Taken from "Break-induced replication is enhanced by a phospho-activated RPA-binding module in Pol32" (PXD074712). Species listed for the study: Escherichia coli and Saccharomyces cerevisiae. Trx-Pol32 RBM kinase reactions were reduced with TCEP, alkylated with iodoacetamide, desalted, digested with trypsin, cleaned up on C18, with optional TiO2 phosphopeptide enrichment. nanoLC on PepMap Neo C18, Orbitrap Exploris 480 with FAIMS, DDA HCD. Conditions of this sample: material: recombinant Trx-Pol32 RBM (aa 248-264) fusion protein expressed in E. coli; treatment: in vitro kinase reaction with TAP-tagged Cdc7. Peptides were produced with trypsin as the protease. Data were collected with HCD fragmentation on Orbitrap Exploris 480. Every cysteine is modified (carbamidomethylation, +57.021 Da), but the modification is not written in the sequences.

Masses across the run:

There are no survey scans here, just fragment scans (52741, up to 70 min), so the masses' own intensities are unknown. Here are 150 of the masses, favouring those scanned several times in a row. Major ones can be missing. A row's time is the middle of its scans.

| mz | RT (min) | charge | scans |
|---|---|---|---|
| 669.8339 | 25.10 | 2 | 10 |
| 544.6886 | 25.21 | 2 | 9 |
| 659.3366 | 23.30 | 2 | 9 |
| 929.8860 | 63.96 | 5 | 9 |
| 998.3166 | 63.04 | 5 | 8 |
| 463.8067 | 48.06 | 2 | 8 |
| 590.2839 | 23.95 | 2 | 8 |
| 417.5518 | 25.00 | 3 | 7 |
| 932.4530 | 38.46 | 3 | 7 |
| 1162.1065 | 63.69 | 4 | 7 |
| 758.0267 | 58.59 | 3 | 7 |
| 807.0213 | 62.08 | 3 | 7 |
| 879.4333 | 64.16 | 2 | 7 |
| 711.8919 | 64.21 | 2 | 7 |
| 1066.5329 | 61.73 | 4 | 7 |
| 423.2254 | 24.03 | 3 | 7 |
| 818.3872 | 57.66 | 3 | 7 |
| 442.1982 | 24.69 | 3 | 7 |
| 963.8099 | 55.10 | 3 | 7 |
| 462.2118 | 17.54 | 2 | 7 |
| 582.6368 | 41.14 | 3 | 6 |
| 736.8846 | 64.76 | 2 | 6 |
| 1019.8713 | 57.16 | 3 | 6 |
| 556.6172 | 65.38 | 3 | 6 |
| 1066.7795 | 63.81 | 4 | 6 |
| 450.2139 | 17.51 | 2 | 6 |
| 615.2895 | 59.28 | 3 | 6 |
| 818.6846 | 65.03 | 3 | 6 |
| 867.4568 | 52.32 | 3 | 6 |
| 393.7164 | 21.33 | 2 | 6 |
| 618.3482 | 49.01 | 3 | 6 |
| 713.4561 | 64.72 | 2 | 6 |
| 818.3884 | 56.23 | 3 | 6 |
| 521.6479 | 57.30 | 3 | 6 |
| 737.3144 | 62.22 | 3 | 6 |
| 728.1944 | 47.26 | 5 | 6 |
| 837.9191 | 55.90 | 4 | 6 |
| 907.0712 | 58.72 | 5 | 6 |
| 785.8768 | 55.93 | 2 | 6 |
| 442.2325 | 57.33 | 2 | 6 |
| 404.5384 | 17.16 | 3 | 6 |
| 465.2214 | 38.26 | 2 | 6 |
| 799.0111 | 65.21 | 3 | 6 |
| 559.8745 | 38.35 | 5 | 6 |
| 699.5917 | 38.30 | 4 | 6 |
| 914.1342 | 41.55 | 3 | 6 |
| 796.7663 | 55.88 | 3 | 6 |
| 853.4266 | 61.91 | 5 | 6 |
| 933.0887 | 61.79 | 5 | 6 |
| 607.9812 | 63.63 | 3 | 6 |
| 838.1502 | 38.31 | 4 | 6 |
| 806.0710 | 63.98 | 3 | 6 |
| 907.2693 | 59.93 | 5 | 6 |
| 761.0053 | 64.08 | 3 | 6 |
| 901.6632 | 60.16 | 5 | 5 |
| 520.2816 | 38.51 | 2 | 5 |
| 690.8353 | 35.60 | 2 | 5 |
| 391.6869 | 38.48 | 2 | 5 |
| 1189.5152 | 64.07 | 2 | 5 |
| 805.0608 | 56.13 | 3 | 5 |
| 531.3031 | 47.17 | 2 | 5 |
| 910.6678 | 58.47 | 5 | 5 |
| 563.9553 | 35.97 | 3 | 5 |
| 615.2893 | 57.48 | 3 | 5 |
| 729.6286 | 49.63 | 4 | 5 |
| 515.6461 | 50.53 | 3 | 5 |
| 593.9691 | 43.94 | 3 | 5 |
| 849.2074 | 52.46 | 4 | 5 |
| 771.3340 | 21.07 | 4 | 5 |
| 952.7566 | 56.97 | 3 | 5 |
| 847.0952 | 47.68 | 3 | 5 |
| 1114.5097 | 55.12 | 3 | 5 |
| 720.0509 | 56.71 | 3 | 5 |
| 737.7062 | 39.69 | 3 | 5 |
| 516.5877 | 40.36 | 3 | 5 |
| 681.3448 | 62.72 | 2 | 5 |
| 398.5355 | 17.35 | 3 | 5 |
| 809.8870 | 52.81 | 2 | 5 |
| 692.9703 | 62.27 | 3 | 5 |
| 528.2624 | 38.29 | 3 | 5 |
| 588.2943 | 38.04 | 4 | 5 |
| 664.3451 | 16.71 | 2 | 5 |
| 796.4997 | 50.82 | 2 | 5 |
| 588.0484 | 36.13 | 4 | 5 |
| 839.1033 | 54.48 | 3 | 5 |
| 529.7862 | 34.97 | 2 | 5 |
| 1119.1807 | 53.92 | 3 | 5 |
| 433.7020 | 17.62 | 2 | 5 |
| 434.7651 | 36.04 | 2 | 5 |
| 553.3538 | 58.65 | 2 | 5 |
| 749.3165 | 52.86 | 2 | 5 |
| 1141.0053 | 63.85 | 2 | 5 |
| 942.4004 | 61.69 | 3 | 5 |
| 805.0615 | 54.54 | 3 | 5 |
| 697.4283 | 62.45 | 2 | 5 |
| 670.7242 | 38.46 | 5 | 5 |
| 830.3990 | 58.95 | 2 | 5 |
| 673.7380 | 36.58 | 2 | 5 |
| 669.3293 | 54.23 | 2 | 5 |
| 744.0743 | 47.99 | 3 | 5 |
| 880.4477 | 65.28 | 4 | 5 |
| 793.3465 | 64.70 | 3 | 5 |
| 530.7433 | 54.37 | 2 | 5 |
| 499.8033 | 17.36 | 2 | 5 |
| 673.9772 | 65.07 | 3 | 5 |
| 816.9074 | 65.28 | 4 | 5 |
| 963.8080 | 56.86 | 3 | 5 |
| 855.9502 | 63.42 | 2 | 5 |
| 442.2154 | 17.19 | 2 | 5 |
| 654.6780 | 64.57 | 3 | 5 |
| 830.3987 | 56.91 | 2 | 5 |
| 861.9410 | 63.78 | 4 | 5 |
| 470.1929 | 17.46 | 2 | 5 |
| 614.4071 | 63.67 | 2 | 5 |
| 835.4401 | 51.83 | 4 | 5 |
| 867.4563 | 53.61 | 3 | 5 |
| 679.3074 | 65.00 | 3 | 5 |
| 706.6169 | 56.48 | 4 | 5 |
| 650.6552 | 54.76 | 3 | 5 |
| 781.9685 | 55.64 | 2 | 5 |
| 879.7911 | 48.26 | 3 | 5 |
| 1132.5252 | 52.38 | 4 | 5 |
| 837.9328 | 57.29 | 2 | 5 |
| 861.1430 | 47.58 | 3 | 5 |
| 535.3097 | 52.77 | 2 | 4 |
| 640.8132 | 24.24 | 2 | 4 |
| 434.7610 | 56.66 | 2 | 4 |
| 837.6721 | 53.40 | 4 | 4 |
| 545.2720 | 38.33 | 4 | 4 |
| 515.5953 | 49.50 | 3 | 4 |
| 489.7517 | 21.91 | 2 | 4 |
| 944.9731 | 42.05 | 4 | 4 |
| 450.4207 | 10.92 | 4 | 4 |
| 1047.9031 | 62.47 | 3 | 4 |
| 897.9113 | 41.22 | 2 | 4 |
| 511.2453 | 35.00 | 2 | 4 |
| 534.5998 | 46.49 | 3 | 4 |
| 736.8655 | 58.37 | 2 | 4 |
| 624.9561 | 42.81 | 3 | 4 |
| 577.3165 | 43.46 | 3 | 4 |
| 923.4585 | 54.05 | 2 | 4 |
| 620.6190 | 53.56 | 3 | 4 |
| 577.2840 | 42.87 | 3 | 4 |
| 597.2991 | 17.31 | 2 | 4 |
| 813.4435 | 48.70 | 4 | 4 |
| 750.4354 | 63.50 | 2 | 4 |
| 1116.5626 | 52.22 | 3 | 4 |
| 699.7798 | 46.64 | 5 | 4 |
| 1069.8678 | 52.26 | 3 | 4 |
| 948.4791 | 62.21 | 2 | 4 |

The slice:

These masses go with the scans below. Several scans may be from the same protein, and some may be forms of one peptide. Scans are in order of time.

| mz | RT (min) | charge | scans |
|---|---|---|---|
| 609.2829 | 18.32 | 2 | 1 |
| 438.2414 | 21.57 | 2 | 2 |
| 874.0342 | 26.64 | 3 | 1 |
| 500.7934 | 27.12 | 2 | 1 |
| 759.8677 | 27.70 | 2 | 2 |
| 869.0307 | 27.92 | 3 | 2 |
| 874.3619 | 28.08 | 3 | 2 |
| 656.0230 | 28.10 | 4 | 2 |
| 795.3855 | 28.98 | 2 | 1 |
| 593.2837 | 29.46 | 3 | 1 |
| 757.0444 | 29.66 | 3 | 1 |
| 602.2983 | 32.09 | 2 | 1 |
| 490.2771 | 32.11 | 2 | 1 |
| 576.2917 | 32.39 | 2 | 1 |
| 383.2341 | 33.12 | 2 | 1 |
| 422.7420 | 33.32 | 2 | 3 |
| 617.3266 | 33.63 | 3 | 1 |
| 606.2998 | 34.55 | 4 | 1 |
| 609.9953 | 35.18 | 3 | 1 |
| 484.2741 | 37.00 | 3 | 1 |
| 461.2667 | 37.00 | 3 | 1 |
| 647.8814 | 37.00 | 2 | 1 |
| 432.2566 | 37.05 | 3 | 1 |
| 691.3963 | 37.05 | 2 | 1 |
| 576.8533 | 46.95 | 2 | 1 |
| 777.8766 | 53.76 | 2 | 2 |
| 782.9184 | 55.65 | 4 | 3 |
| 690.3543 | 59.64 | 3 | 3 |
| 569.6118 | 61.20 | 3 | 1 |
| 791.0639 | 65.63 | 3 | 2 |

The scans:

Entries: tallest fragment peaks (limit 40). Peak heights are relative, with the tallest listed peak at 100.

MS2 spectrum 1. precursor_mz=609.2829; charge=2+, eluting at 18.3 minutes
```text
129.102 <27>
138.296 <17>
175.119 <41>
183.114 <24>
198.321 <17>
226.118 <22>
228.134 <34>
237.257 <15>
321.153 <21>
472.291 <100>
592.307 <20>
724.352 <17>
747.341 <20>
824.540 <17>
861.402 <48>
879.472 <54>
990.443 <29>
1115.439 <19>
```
Fragment ions:
ion	m/z
y1	175.12
b2	228.13
y4	472.29
y6	747.34
y7	861.40
y8	990.44
ID: LNENCDPTVR
ID confidence: 99%
Source protein: UPF0047 protein YjbQ (yjbQ, P0AF49)

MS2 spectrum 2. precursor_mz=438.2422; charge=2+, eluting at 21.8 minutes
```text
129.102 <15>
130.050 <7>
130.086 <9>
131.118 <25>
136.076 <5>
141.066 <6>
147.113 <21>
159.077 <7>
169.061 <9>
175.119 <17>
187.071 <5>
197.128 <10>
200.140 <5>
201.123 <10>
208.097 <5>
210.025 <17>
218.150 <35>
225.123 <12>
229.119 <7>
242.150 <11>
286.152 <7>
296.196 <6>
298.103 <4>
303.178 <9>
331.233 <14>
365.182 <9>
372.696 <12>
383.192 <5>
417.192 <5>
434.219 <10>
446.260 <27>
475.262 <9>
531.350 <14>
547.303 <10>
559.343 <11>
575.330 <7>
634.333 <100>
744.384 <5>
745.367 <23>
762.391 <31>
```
Fragment ions:
ion	m/z
y1	175.12
SL internal	201.12
b2-NH3	225.12
b2	242.15
y2-NH3	286.15
y2	303.18
y6-H2O++	372.70
y3-NH3	417.19
y3	434.22
y4	547.30
y5	634.33
y6-H2O	744.38
y6-NH3	745.37
y6	762.39
ID: IQSLMQR
ID confidence: 99%
Source protein: Chromosome partition protein MukB (mukB, Q8XDG0)

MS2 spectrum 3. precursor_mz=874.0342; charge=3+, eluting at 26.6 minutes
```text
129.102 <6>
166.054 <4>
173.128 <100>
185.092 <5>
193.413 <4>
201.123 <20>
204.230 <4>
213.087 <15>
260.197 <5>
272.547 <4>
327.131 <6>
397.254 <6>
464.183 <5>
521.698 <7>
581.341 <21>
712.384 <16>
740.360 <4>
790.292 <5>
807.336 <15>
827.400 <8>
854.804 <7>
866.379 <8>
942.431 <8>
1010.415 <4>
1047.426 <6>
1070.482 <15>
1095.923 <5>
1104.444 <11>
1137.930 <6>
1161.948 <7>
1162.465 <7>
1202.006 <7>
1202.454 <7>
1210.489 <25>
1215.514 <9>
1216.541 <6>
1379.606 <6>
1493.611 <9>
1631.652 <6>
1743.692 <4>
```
Fragment ions:
ion	m/z
y1-H2O	129.10
a2	173.13
PS internal	185.09
b2	201.12
PD internal	213.09
y2	260.20
PDN internal	327.13
y3	397.25
y5	581.34
y6	712.38
y14-NH3++	807.34
y7	827.40
y8	942.43
y17-NH3++	1010.42
y18++	1047.43
y10	1070.48
y19-NH3++	1095.92
y19++	1104.44
y20++	1161.95
y21++	1210.49
ID: TVPDNGNYEH(ox)DYEGADDMPSHIK
ID confidence: 90%
Other contenders: TVPDNGNYEHDYEGADDM(ox)PSHIK - 5%
Source protein: UPF0047 protein YjbQ (yjbQ, P0AF49)

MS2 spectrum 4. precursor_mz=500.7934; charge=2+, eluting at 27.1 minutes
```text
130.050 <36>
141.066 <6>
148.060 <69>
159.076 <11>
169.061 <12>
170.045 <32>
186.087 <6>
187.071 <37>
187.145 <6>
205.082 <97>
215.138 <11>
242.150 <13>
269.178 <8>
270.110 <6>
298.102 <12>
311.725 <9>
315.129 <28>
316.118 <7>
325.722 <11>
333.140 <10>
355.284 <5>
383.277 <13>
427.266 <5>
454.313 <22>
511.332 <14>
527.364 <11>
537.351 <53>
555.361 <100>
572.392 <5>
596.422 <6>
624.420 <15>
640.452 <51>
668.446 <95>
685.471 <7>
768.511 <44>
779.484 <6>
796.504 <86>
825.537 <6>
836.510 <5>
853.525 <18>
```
Fragment ions:
ion	m/z
y1-H2O	130.05
y1	148.06
QG internal	186.09
y2-H2O	187.07
TL-CO internal	187.15
y2	205.08
TL internal	215.14
LQ internal	242.15
b5-H2O++	269.18
y3-H2O	315.13
y3-NH3	316.12
b6-H2O++	325.72
y3	333.14
a3	355.28
b3	383.28
b8++	427.27
b4	454.31
a5	527.36
b5-H2O	537.35
b5	555.36
a6	640.45
b6	668.45
a7	768.51
b7-NH3	779.48
b7	796.50
b8	853.53
ID: RIIATLQGE
ID confidence: 99%
Source protein: UPF0047 protein YjbQ (yjbQ, P0AF49)

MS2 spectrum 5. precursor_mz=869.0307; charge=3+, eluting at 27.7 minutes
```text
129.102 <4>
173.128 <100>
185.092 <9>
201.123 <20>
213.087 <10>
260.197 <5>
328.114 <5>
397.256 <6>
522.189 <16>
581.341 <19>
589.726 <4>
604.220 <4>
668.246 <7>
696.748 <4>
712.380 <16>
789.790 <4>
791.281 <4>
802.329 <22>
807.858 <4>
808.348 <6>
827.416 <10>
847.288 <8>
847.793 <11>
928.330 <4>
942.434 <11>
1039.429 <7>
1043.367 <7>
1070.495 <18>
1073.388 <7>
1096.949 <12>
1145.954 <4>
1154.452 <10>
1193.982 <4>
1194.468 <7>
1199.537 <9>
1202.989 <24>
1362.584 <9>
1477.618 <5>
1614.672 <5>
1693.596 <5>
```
Compared with scan 3, the neutral mass is about 15.01 Da lighter. The peaks in common include scan 3's b2, y2, y3, y5, y6, y7, y8 and y10. Shifted by that mass, divided by the ion's charge: scan 3's y19++ to 1096.95, y20++ to 1154.45, y21++ to 1202.99.
Fragment ions:
ion	m/z
y1-H2O	129.10
a2	173.13
PS internal	185.09
b2	201.12
PD internal	213.09
y2	260.20
PDN(deam) internal	328.11
y3	397.26
y5	581.34
y6	712.38
y21+++	802.33
y14++	807.86
y7	827.42
y8	942.43
y18++	1039.43
y10	1070.50
y19++	1096.95
y20-NH3++	1145.95
y20++	1154.45
y21-H2O++	1193.98
y21-NH3++	1194.47
y11	1199.54
y21++	1202.99
y12	1362.58
y13	1477.62
y14	1614.67
ID: TVPDN(deam)GNYEHDYEGADDMPSHIK
ID confidence: 98%
Source protein: UPF0047 protein YjbQ (yjbQ, P0AF49)

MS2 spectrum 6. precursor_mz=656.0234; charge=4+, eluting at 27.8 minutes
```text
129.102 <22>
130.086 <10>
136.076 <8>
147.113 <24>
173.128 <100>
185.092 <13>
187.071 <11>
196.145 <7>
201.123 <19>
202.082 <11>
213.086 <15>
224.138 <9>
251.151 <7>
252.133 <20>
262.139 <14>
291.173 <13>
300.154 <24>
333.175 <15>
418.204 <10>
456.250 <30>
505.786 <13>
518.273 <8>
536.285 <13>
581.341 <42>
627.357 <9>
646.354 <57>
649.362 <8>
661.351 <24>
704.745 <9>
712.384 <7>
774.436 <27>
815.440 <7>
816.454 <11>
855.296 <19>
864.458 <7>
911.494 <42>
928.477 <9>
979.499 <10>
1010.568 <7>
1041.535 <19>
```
Fragment ions:
ion	m/z
y1-H2O	129.10
y1-NH3	130.09
imm Y	136.08
y1	147.11
a2	173.13
b2	201.12
y5++	291.17
y5	581.34
ID: TVPDN(deam)GNYEHDYEGADDM(ox)PSHIK
ID confidence: 35%
Other contenders: TVPDNGN(deam)YEHDYEGADDM(ox)PSHIK - 5%
Source protein: UPF0047 protein YjbQ (yjbQ, P0AF49), if the peptide is right

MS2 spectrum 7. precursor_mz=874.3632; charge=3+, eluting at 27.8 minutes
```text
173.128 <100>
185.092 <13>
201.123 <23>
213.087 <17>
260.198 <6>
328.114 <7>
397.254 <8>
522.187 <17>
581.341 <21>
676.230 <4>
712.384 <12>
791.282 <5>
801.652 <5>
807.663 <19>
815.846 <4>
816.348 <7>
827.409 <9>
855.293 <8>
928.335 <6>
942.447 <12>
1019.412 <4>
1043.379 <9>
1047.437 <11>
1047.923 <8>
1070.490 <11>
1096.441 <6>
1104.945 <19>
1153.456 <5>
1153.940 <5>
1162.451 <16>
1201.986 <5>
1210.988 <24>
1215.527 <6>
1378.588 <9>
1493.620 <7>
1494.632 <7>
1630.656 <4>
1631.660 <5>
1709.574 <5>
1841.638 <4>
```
Fragment ions:
ion	m/z
a2	173.13
PS internal	185.09
b2	201.12
PD internal	213.09
y2	260.20
y3	397.25
y5	581.34
y21+++	807.66
y14++	815.85
y14++ M+1	816.35
y17++	1019.41
y18++	1047.92
y19-NH3++	1096.44
y19++	1104.95
y20-H2O++	1153.46
y20-NH3++	1153.94
y20++	1162.45
y21-H2O++	1201.99
y21++	1210.99
y11	1215.53
y12	1378.59
y13	1493.62
y13 M+1	1494.63
ID: TVPDNGN(deam)YEHDYEGADDM(ox)PSHIK
ID confidence: 45%
Other contenders: TVPDN(deam)GNYEHDYEGADDM(ox)PSHIK - 30%; TVPDN(deam)GNYEH(ox)DYEGADDMPSHIK - 5%
Source protein: UPF0047 protein YjbQ (yjbQ, P0AF49), if the peptide is right

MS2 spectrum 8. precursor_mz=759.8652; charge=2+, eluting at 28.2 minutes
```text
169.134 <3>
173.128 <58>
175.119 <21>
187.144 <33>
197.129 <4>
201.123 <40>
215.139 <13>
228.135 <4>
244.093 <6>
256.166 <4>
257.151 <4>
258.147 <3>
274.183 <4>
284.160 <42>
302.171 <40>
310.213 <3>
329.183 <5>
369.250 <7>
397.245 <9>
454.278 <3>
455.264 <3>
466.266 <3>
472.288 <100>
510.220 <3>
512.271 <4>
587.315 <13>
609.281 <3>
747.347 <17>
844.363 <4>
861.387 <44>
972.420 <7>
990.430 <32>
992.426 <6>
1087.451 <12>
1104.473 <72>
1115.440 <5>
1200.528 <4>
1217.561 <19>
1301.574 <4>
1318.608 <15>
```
Relative to scan 1, the neutral mass is about 301.16 Da heavier. Shared peaks include scan 1's y1, y4, y6, y7 and y8.
Fragment ions:
ion	m/z
a2	173.13
y1	175.12
LT-CO internal	187.14
LT-H2O internal	197.13
b2	201.12
LT internal	215.14
LN internal	228.14
NE internal	244.09
b3-H2O	284.16
b3	302.17
TLN internal	329.18
b4-H2O	397.25
y4-H2O	454.28
y4-NH3	455.26
y4	472.29
b5-NH3	512.27
y5	587.32
y10++	609.28
y6	747.35
y7-NH3	844.36
y7	861.39
y8-H2O	972.42
y8	990.43
y9-NH3	1087.45
y9	1104.47
y10-NH3	1200.53
y10	1217.56
y11-NH3	1301.57
y11	1318.61
ID: SLTLNENCDPTVR
ID confidence: 99%
Source protein: UPF0047 protein YjbQ (yjbQ, P0AF49)

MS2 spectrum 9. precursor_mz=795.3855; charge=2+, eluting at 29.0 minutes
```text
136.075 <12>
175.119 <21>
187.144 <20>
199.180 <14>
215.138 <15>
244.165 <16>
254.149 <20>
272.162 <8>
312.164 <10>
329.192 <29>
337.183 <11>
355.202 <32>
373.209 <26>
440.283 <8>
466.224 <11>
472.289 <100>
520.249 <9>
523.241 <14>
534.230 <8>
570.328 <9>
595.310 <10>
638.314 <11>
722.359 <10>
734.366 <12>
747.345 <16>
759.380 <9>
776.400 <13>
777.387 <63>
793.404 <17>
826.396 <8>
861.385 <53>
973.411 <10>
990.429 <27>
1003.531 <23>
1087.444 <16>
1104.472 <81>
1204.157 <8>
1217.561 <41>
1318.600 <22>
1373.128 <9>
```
Against scan 8, this peptide measures about 71.04 Da heavier. The peaks in common include scan 8's y1, y4, y6, y7, y8, y9, y10 and y11. Shifted by that mass: that scan's b2 to 272.16 (b3 here), b3 to 373.21 (b4 here).
Fragment ions:
ion	m/z
y1	175.12
LT-CO internal	187.14
LT internal	215.14
a3	244.17
b3-H2O	254.15
b3	272.16
b4-H2O	355.20
b4	373.21
y4	472.29
y6	747.35
b8-NH3	826.40
y7	861.39
y8-NH3	973.41
y8	990.43
y9-NH3	1087.44
y9	1104.47
y10	1217.56
y11	1318.60
ID: ASLTLNENCDPTVR
ID confidence: 99%
Source protein: UPF0047 protein YjbQ (yjbQ, P0AF49)

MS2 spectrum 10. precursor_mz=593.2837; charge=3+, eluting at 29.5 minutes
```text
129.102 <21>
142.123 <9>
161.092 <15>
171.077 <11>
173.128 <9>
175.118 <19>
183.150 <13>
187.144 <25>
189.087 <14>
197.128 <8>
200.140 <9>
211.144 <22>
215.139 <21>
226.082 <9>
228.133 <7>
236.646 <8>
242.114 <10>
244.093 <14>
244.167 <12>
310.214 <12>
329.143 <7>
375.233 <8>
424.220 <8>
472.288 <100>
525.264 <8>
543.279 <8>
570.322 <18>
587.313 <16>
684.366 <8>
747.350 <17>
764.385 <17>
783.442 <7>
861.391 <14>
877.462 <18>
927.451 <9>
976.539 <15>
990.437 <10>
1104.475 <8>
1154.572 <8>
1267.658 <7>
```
Against scan 9, the neutral mass is about 188.07 Da heavier. Recurring here: that scan's y1, y4, y6, y7, y8 and y9.
Fragment ions:
ion	m/z
a2	161.09
b2-H2O	171.08
y1	175.12
LT-CO internal	187.14
b2	189.09
LT-H2O internal	197.13
LT internal	215.14
NE-H2O internal	226.08
y4-NH3++	228.13
y4++	236.65
b3-H2O	242.11
NE internal	244.09
b4-H2O	329.14
y3	375.23
y4	472.29
b6-H2O	543.28
y5	587.31
y6	747.35
y7	861.39
y8	990.44
y9	1104.48
ID: TSASLTLNENCDPTVR
ID confidence: 99%
Source protein: UPF0047 protein YjbQ (yjbQ, P0AF49)

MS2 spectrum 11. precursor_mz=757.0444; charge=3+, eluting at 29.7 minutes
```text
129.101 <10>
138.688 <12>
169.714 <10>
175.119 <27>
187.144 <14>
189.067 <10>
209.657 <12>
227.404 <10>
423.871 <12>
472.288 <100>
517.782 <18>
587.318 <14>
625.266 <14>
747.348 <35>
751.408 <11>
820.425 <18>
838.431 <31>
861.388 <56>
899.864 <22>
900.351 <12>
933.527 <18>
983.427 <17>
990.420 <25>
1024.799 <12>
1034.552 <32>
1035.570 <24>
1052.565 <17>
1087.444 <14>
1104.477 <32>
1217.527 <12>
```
Relative to scan 10, this peptide measures about 491.28 Da heavier. Shared peaks include that scan's y1, y4, y5, y6, y7, y8 and y9.
Fragment ions:
ion	m/z
y1	175.12
y4	472.29
b10-H2O++	517.78
y5	587.32
y6	747.35
b7	751.41
b8-H2O	820.43
b8	838.43
y7	861.39
b9-H2O	933.53
y8	990.42
b10-H2O	1034.55
b10	1052.57
y9-NH3	1087.44
y9	1104.48
ID: LLQHTSASLTLNENCDPTVR
ID confidence: 99%
Source protein: UPF0047 protein YjbQ (yjbQ, P0AF49)

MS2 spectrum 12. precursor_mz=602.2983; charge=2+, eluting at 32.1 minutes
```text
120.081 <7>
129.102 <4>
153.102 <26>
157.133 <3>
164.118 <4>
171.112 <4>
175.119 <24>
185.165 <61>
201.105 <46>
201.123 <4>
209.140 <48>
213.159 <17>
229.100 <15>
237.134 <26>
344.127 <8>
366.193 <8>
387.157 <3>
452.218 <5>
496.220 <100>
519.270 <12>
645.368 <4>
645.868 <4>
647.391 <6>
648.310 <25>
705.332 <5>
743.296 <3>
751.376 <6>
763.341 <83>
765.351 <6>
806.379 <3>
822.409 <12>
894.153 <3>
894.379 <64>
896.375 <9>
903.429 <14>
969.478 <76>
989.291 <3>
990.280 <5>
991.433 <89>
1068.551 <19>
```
Fragment ions:
ion	m/z
y1	175.12
a2	185.17
PM-CO internal	201.11
b2	213.16
PM internal	229.10
PMD internal	344.13
y8++	496.22
y4	519.27
y5	648.31
y6	763.34
y7	894.38
y8	991.43
ID: VLPMDECLAR
ID confidence: 99%
Source protein: Histidine biosynthesis bifunctional protein HisB (hisB, P06987)

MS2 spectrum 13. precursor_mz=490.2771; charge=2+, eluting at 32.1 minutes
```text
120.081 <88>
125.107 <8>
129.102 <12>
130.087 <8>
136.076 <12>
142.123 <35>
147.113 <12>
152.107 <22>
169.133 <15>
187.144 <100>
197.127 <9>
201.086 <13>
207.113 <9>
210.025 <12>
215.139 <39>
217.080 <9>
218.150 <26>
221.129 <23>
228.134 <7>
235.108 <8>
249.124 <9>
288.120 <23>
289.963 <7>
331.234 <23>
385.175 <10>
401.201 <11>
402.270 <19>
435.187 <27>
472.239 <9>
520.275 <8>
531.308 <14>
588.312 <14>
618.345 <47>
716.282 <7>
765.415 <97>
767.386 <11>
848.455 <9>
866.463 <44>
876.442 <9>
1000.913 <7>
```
Fragment ions:
ion	m/z
imm F	120.08
y1-H2O	129.10
y1-NH3	130.09
y1	147.11
a2	187.14
b2-H2O	197.13
EA internal	201.09
FS-CO internal	207.11
b2	215.14
SE internal	217.08
y2	218.15
TF-CO internal	221.13
FS internal	235.11
TF internal	249.12
SEA internal	288.12
y3	331.23
SEAL internal	401.20
y4	402.27
FSEA internal	435.19
y5	531.31
y6	618.35
y7	765.42
y8-H2O	848.46
y8	866.46
ID: LTFSEALAK
ID confidence: 99%
Source protein: Chromosome partition protein MukB (mukB, Q8XDG0)

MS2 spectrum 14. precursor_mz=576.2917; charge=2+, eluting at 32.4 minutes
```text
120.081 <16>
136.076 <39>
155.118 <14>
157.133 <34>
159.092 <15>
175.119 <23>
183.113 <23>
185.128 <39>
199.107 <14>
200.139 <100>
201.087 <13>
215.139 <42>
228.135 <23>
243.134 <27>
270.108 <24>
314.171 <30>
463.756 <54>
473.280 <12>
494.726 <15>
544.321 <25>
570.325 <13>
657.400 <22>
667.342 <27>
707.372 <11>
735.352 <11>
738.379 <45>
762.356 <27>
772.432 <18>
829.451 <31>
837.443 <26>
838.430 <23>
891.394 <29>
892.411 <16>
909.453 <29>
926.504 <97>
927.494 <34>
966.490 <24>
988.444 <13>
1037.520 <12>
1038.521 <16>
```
Fragment ions:
ion	m/z
imm F	120.08
a2	215.14
b2	243.13
b3	314.17
y6	707.37
y8-NH3	892.41
y8	909.45
b9-NH3	988.44
ID: LEAMEGVQFK
ID confidence: 90%
Source protein: Chromosome partition protein MukB (mukB, Q8XDG0)
Apparently also in the isolation window: LAEVASEYLR [z=2] - y1 175.12, b2 185.13, y5 667.34, y6 738.38, y7 837.44, y8 966.49, y9 1037.52

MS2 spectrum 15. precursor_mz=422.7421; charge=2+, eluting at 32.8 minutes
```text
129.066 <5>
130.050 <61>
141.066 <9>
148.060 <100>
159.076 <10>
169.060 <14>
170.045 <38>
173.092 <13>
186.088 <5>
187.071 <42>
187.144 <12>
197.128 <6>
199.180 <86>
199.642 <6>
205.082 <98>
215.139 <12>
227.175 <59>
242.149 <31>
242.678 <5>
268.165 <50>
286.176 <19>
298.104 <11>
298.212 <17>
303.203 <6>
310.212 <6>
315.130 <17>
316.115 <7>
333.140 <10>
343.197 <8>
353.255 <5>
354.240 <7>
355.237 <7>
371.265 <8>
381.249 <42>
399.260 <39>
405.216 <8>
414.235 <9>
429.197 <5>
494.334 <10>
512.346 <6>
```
Against scan 4, this peptide measures about 156.10 Da lighter. Shared peaks include that scan's y1, y2 and y3. Moved by the same mass: that scan's b3 to 227.18 (b2 here), b4 to 298.21 (b3 here), b5 to 399.26 (b4 here), b6 to 512.35 (b5 here).
Fragment ions:
ion	m/z
y1-H2O	130.05
y1	148.06
AT internal	173.09
QG internal	186.09
y2-H2O	187.07
TL-CO internal	187.14
TL-H2O internal	197.13
a2	199.18
y2	205.08
TL internal	215.14
b2	227.18
LQ internal	242.15
IAT-H2O internal	268.17
IAT internal	286.18
b3	298.21
y3-H2O	315.13
y3-NH3	316.12
y3	333.14
TLQ internal	343.20
a4	371.27
b4-H2O	381.25
b4	399.26
ATLQ internal	414.24
y4-NH3	429.20
b5-H2O	494.33
b5	512.35
ID: IIATLQGE
ID confidence: 99%
Source protein: UPF0047 protein YjbQ (yjbQ, P0AF49)

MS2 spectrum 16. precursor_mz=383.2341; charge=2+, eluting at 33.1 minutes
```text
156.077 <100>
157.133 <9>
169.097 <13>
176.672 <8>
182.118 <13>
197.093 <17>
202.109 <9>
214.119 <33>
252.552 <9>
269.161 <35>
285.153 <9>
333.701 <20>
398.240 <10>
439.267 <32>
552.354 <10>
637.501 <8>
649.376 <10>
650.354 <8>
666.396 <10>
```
Fragment ions:
ion	m/z
y1	156.08
b2-NH3	197.09
b2	214.12
y2	269.16
y6++	333.70
NIGL internal	398.24
y4	439.27
y5	552.35
y6	666.40
ID: VNIGLLH
ID confidence: 99%
Source protein: UPF0047 protein YjbQ (yjbQ, P0AF49)

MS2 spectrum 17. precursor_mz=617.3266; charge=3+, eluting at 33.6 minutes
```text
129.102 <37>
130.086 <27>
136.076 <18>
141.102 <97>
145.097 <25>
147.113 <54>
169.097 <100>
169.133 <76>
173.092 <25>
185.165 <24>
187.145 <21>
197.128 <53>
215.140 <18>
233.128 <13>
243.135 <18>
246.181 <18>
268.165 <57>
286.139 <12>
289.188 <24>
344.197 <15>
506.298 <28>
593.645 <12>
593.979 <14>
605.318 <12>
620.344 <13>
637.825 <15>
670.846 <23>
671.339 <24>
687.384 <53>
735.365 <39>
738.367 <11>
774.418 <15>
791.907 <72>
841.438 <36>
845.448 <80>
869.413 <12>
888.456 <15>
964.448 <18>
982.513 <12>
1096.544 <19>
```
Fragment ions:
ion	m/z
y1-H2O	129.10
y1-NH3	130.09
imm Y	136.08
a2	141.10
y1	147.11
b2	169.10
PV-CO internal	169.13
PV internal	197.13
IE-CO internal	215.14
IE internal	243.14
y2	246.18
b3	268.17
y4	506.30
y15+++	593.65
y15+++ M+1	593.98
y10++	605.32
y5	620.34
y11++	670.85
y12++	735.37
y13++	791.91
y14++	841.44
y7	845.45
y8	982.51
y9	1096.54
ID: APVIEMINHPQNPYVK
ID confidence: 99%
Source protein: Cyclic di-GMP-binding protein (bcsB, Q8X5L8)

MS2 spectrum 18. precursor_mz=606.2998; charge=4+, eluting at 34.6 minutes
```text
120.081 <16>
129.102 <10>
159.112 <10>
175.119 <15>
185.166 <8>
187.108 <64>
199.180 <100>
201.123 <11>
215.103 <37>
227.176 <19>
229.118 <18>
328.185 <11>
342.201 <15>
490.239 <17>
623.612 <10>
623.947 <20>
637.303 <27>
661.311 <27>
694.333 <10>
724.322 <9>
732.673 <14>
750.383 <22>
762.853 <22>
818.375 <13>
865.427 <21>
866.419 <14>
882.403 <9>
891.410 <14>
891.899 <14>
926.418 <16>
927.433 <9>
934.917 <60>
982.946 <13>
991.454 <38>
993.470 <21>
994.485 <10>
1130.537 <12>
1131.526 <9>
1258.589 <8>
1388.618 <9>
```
Fragment ions:
ion	m/z
imm F	120.08
y1	175.12
DV-CO internal	187.11
a2	199.18
LS internal	201.12
DV internal	215.10
b2	227.18
LD internal	229.12
LDV internal	328.19
b3	342.20
y4	490.24
y15+++	623.61
y15+++ M+1	623.95
y5	637.30
y16+++	661.31
y11++	694.33
y18+++	732.67
y6	750.38
y12++	762.85
y13-NH3++	818.38
y7	865.43
y14-H2O++	882.40
y14++	891.41
y15-NH3++	926.42
y15++	934.92
y16-NH3++	982.95
y16++	991.45
y8	993.47
y9	1130.54
y10	1258.59
ID: LLDVLSEQHEQHQDLFNSNR
ID confidence: 99%
Source protein: Chromosome partition protein MukB (mukB, Q8XDG0)

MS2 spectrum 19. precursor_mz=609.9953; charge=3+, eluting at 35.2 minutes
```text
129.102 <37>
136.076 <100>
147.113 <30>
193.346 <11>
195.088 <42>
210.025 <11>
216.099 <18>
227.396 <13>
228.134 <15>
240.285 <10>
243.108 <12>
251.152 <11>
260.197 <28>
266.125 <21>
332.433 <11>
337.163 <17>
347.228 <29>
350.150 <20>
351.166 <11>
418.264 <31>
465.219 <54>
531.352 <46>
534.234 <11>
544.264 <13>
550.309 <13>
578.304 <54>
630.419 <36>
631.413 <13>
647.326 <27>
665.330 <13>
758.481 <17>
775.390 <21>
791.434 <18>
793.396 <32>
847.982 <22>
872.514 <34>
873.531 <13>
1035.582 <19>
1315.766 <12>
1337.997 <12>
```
Fragment ions:
ion	m/z
y1-H2O	129.10
imm Y	136.08
y1	147.11
b2	195.09
SQ internal	216.10
QV internal	228.13
NQ internal	243.11
y2	260.20
b3	266.13
b4	337.16
y3	347.23
y4	418.26
b5	465.22
y5	531.35
QYNQ internal	534.23
a6	550.31
b6	578.30
y6	630.42
b7-H2O	647.33
b7	665.33
y7	758.48
b8-H2O	775.39
b8	793.40
y8	872.51
y9	1035.58
ID: GHAAQLSQYNQVLASLK
ID confidence: 99%
Source protein: Chromosome partition protein MukB (mukB, Q8XDG0)

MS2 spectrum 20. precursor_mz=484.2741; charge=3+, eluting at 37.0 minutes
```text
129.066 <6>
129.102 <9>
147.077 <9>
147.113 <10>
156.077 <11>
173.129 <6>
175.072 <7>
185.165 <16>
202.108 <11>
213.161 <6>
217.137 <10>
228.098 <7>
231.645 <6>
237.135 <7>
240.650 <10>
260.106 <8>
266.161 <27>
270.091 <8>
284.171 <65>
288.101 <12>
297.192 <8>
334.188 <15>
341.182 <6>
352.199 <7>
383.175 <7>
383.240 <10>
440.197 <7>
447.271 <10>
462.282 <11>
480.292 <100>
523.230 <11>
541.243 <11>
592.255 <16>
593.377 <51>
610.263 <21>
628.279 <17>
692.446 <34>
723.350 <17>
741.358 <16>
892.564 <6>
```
Fragment ions:
ion	m/z
a2	129.07
y1-H2O	129.10
y1	147.11
LV-CO internal	185.17
LV internal	213.16
VH internal	237.14
y4++	240.65
a3	260.11
y2-H2O	266.16
b3-H2O	270.09
y2	284.17
b3	288.10
y5++	297.19
PVH internal	334.19
b4-H2O	383.18
y3	383.24
b5-H2O	440.20
LPVH internal	447.27
y4-H2O	462.28
y4	480.29
b6-H2O	541.24
y5	593.38
b7-H2O	628.28
y6	692.45
b8-H2O	741.36
y8	892.56
ID: S(-h2o)SMLGTSLVLPVHK
ID confidence: 30%
Other contenders: SS(-h2o)MLGTSLVLPVHK - 30%; SSMLGT(-h2o)SLVLPVHK - 15%
Source protein: UPF0047 protein YjbQ (yjbQ, P0AF49), if the peptide is right

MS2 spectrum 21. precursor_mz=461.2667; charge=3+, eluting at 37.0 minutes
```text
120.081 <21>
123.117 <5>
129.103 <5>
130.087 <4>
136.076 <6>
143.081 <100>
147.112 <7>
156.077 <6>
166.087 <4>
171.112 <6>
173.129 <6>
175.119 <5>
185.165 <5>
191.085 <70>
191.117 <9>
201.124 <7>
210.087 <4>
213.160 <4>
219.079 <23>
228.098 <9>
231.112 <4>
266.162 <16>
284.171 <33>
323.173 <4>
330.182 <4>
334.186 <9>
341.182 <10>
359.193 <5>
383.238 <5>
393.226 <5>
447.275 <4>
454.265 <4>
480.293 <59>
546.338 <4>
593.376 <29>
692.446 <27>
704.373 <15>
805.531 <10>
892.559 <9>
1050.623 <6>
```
Fragment ions:
ion	m/z
y1-H2O	129.10
y1-NH3	130.09
y1	147.11
LG internal	171.11
SL-CO internal	173.13
LV-CO internal	185.17
a2	191.09
SL internal	201.12
LV internal	213.16
b2	219.08
y2-H2O	266.16
y2	284.17
PVH internal	334.19
LGTS internal	359.19
y3	383.24
y4	480.29
y5	593.38
y6	692.45
y7	805.53
y8	892.56
y10	1050.62
ID: SMLGTSLVLPVHK
ID confidence: 99%
Source protein: UPF0047 protein YjbQ (yjbQ, P0AF49)

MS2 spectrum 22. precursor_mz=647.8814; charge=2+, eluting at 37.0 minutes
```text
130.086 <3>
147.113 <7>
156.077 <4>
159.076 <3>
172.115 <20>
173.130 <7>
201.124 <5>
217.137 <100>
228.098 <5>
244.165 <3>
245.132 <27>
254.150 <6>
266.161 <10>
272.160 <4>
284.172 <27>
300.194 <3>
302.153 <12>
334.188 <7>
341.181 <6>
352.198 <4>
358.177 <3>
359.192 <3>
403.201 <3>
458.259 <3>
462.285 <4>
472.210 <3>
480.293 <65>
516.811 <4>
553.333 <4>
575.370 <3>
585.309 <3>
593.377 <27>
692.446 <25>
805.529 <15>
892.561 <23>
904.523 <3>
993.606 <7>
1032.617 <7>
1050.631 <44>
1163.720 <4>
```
Compared with scan 21, the neutral mass is about 87.03 Da lighter. Recurring here: that scan's y1, y2, y4, y5, y6, y7, y8 and y10.
Fragment ions:
ion	m/z
y1-NH3	130.09
y1	147.11
GT internal	159.08
SL-CO internal	173.13
SL internal	201.12
a2	217.14
b2	245.13
LGT-H2O internal	254.15
y2-H2O	266.16
LGT internal	272.16
y2	284.17
SLV internal	300.19
b3	302.15
PVH internal	334.19
LGTS internal	359.19
b4	403.20
y4-H2O	462.29
y4	480.29
y10-H2O++	516.81
b6-H2O	585.31
y5	593.38
y6	692.45
y7	805.53
y8	892.56
y9	993.61
y10-H2O	1032.62
y10	1050.63
y11	1163.72
ID: MLGTSLVLPVHK
ID confidence: 99%
Source protein: UPF0047 protein YjbQ (yjbQ, P0AF49)

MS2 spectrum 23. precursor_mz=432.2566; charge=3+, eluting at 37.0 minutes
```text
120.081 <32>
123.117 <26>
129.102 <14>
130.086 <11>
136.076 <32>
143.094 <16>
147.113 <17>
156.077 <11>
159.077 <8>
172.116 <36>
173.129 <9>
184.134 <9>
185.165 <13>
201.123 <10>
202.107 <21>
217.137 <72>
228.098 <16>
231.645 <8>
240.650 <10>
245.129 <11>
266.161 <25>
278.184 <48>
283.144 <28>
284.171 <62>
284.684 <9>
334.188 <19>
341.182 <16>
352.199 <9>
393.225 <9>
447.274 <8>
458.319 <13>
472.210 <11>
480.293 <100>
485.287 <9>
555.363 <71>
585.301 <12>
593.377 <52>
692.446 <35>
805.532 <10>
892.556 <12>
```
Same neutral mass as scan 22, in a different charge state and at about the same time. Recurring here: that scan's b2, y1, y2, y4, y5, y6, y7 and y8.
Fragment ions:
ion	m/z
y1-H2O	129.10
y1-NH3	130.09
y1	147.11
GT internal	159.08
SL-CO internal	173.13
SL internal	201.12
a2	217.14
y4++	240.65
b2	245.13
y2-H2O	266.16
y2	284.17
PVH internal	334.19
LPVH internal	447.27
y4	480.29
b6-H2O	585.30
y5	593.38
y6	692.45
y7	805.53
y8	892.56
ID: MLGTSLVLPVHK
ID confidence: 99%
Source protein: UPF0047 protein YjbQ (yjbQ, P0AF49)

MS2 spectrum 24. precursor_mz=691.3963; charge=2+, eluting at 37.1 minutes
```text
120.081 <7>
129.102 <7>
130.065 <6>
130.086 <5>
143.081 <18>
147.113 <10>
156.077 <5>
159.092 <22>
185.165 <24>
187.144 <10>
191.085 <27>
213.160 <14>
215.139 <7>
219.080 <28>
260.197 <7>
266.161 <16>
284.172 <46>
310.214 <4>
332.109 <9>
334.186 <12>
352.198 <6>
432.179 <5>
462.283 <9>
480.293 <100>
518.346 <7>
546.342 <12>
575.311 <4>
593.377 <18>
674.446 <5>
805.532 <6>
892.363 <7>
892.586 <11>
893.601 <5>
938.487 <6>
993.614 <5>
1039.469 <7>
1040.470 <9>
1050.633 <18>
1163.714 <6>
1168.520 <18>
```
The same neutral mass as scan 21, at another charge and at about the same time. The peaks in common include scan 21's b2, y1, y2, y4, y5, y7 and y10.
Fragment ions:
ion	m/z
y1-H2O	129.10
y1-NH3	130.09
y1	147.11
LV-CO internal	185.17
a2	191.09
LV internal	213.16
b2	219.08
y2-H2O	266.16
y2	284.17
VLP internal	310.21
PVH internal	334.19
y4-H2O	462.28
y4	480.29
y5	593.38
y7	805.53
y9	993.61
y10	1050.63
y11	1163.71
ID: SMLGTSLVLPVHK
ID confidence: 99%
Source protein: UPF0047 protein YjbQ (yjbQ, P0AF49)

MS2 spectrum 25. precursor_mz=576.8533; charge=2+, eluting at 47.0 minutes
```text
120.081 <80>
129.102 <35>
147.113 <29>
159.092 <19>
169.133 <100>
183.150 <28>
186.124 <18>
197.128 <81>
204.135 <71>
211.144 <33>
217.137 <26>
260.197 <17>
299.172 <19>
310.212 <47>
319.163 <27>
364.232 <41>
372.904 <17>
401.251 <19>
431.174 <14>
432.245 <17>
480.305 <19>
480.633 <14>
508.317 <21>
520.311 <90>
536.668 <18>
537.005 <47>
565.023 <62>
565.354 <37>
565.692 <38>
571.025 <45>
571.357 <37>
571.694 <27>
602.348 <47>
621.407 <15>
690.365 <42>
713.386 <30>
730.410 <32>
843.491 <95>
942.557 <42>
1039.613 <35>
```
Fragment ions:
ion	m/z
y1-H2O	129.10
y1	147.11
PV-CO internal	169.13
a2	183.15
y2-H2O	186.12
PV internal	197.13
y2	204.14
b2	211.14
LQG internal	299.17
b3	310.21
y3	319.16
y4	432.25
y10++	520.31
y6	602.35
y7-NH3	713.39
y7	730.41
y8	843.49
y9	942.56
y10	1039.61
ID: IPVLQGLLDGK
ID confidence: 99%
Source protein: Cyclic di-GMP-binding protein (bcsB, Q8X5L8)

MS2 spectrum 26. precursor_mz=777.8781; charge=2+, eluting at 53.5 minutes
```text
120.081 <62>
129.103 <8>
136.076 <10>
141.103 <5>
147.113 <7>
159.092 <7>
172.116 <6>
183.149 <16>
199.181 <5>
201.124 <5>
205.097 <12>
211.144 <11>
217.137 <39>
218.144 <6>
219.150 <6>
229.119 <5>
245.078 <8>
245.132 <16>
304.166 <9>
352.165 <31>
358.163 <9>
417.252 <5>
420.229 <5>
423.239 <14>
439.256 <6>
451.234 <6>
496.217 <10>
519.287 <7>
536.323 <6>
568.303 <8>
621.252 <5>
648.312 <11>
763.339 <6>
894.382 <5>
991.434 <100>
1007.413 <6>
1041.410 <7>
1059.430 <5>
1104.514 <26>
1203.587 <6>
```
Against scan 12, this peptide measures about 351.16 Da heavier. Recurring here: that scan's y5, y6, y7, y8 and y8++.
Fragment ions:
ion	m/z
imm F	120.08
LP-CO internal	183.15
b2	205.10
LP internal	211.14
DE internal	245.08
GFV internal	304.17
b3	352.17
GFVL internal	417.25
a4	423.24
b4	451.23
y8++	496.22
y5	648.31
y6	763.34
y7	894.38
y8	991.43
y9	1104.51
y10	1203.59
ID: FGFVLPMDECLAR
ID confidence: 99%
Source protein: Histidine biosynthesis bifunctional protein HisB (hisB, P06987)

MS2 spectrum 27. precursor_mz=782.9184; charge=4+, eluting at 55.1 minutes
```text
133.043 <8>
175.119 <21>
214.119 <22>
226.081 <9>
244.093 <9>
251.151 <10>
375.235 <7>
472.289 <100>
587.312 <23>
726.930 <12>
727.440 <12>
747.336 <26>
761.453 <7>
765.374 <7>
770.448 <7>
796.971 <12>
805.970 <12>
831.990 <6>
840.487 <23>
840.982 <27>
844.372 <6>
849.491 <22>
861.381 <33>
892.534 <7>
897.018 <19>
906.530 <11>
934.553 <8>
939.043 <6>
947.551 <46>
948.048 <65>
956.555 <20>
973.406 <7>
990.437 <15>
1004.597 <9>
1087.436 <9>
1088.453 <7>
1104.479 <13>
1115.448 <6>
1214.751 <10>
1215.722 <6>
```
Relative to scan 11, this peptide measures about 859.53 Da heavier. Recurring here: scan 11's y1, y4, y5, y6, y7, y8 and y9.
Fragment ions:
ion	m/z
imm C(cam)	133.04
y1	175.12
b2	214.12
NE-H2O internal	226.08
NE internal	244.09
LH internal	251.15
y3	375.24
y4	472.29
y5	587.31
b13++	726.93
y6	747.34
b14-H2O++	761.45
b14++	770.45
b15-H2O++	796.97
b15++	805.97
b16-H2O++	840.49
b16-NH3++	840.98
y7-NH3	844.37
b16++	849.49
y7	861.38
b17-H2O++	897.02
b18-H2O++	947.55
b18-NH3++	948.05
b18++	956.56
y8-NH3	973.41
y8	990.44
b19-NH3++	1004.60
y9-NH3	1087.44
y9	1104.48
b11	1214.75
ID: VNIGLLHLLLQHTSASLTLNENCDPTVR
ID confidence: 99%
Source protein: UPF0047 protein YjbQ (yjbQ, P0AF49)

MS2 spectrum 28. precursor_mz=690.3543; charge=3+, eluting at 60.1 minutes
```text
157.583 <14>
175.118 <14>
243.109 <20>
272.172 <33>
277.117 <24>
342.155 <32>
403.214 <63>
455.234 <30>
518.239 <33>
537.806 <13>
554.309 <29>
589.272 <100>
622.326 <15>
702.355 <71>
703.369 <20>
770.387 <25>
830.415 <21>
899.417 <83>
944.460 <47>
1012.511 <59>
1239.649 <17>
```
Fragment ions:
ion	m/z
y1	175.12
NQ internal	243.11
y2	272.17
b3	342.16
y3	403.21
b4	455.23
y4	518.24
b5	554.31
y5	589.27
y16+++	622.33
y6	702.36
b7	770.39
y7	830.42
b8	899.42
y8	944.46
b9	1012.51
b11	1239.65
ID: GFHLVTDEILNQLADMPR
ID confidence: 99%
Source protein: UPF0047 protein YjbQ (yjbQ, P0AF49)

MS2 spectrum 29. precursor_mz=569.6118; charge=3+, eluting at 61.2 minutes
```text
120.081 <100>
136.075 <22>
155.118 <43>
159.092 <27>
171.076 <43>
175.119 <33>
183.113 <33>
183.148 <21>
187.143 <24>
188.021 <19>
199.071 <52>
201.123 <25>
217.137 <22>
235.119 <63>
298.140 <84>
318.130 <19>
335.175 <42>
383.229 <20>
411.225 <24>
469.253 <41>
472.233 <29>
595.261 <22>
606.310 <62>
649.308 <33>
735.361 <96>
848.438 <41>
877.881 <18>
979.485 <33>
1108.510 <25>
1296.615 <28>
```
Fragment ions:
ion	m/z
imm F	120.08
a2	155.12
y1	175.12
b2	183.11
LS internal	201.12
b3	298.14
STE internal	318.13
a4	383.23
b4	411.23
y3	469.25
y4	606.31
y5	735.36
y6	848.44
y7	979.49
y8	1108.51
y10	1296.62
ID: (+26)-VGDLSTEMIEHFFR
ID confidence: 85%
Source protein: Histidine biosynthesis bifunctional protein HisB (hisB, P06987)

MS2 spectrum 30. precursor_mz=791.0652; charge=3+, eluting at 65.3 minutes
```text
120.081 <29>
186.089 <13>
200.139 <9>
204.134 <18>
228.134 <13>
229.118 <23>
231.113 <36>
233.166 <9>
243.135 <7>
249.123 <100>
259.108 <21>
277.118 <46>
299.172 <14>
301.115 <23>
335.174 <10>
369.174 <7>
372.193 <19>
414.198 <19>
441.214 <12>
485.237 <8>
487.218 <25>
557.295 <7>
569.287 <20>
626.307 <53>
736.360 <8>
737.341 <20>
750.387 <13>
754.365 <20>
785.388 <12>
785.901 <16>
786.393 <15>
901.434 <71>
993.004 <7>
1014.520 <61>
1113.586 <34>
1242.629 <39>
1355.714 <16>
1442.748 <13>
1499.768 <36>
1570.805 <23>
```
Fragment ions: nothing assigned
ID: no peptide assigned

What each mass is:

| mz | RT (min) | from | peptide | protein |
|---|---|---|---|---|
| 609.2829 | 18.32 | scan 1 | LNENCDPTVR | yjbQ |
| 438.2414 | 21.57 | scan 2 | IQSLMQR | mukB |
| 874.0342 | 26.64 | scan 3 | TVPDNGNYEH(ox)DYEGADDMPSHIK (site uncertain) | yjbQ |
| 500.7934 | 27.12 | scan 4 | RIIATLQGE | yjbQ |
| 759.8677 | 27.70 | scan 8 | SLTLNENCDPTVR | yjbQ |
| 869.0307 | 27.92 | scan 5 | TVPDN(deam)GNYEHDYEGADDMPSHIK | yjbQ |
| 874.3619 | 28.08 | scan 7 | TVPDNGN(deam)YEHDYEGADDM(ox)PSHIK (only a guess) | yjbQ, if the peptide is right |
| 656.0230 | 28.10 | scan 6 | TVPDN(deam)GNYEHDYEGADDM(ox)PSHIK (only a guess) | yjbQ, if the peptide is right |
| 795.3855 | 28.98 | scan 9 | ASLTLNENCDPTVR | yjbQ |
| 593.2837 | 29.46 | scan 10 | TSASLTLNENCDPTVR | yjbQ |
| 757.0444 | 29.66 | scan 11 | LLQHTSASLTLNENCDPTVR | yjbQ |
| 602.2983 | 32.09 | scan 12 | VLPMDECLAR | hisB |
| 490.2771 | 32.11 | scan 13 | LTFSEALAK | mukB |
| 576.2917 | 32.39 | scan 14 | LEAMEGVQFK | mukB |
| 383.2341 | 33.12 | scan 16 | VNIGLLH | yjbQ |
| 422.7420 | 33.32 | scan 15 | IIATLQGE | yjbQ |
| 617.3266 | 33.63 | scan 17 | APVIEMINHPQNPYVK | bcsB |
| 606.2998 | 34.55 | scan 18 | LLDVLSEQHEQHQDLFNSNR | mukB |
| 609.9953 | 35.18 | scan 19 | GHAAQLSQYNQVLASLK | mukB |
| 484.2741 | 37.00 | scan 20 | S(-h2o)SMLGTSLVLPVHK (only a guess) | yjbQ, if the peptide is right |
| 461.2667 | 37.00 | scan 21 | SMLGTSLVLPVHK | yjbQ |
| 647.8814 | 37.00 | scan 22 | MLGTSLVLPVHK | yjbQ |
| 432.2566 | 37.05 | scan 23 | MLGTSLVLPVHK | yjbQ |
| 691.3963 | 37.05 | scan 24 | SMLGTSLVLPVHK | yjbQ |
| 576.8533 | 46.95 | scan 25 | IPVLQGLLDGK | bcsB |
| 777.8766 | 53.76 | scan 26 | FGFVLPMDECLAR | hisB |
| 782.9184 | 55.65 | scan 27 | VNIGLLHLLLQHTSASLTLNENCDPTVR | yjbQ |
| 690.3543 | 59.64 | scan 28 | GFHLVTDEILNQLADMPR | yjbQ |
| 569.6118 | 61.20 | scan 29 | (+26)-VGDLSTEMIEHFFR | hisB |
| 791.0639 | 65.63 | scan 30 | unassigned | - |

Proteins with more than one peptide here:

- Scans 1, 3, 4, 5, 8, 9, 10, 11, 15, 16, 21, 22, 23, 24, 27 and 28: 13 peptides of UPF0047 protein YjbQ (yjbQ, P0AF49). These scans cover residues 15-60, 70-92, 94-106 and 130-138 of its 138 residues. Scans 6, 7 and 20 may belong here too.
- Scans 2, 13, 14, 18 and 19: 5 peptides of Chromosome partition protein MukB (mukB, Q8XDG0). These scans cover residues 157-166, 594-600, 1009-1025 and 1286-1314 of its 1486 residues.
- Scans 12, 26 and 29: 3 peptides of Histidine biosynthesis bifunctional protein HisB (hisB, P06987). These scans cover residues 256-268 and 290-303 of its 355 residues.
- Scans 17 and 25: 2 peptides of Cyclic di-GMP-binding protein (bcsB, Q8X5L8). These scans cover residues 298-313 and 456-466 of its 785 residues.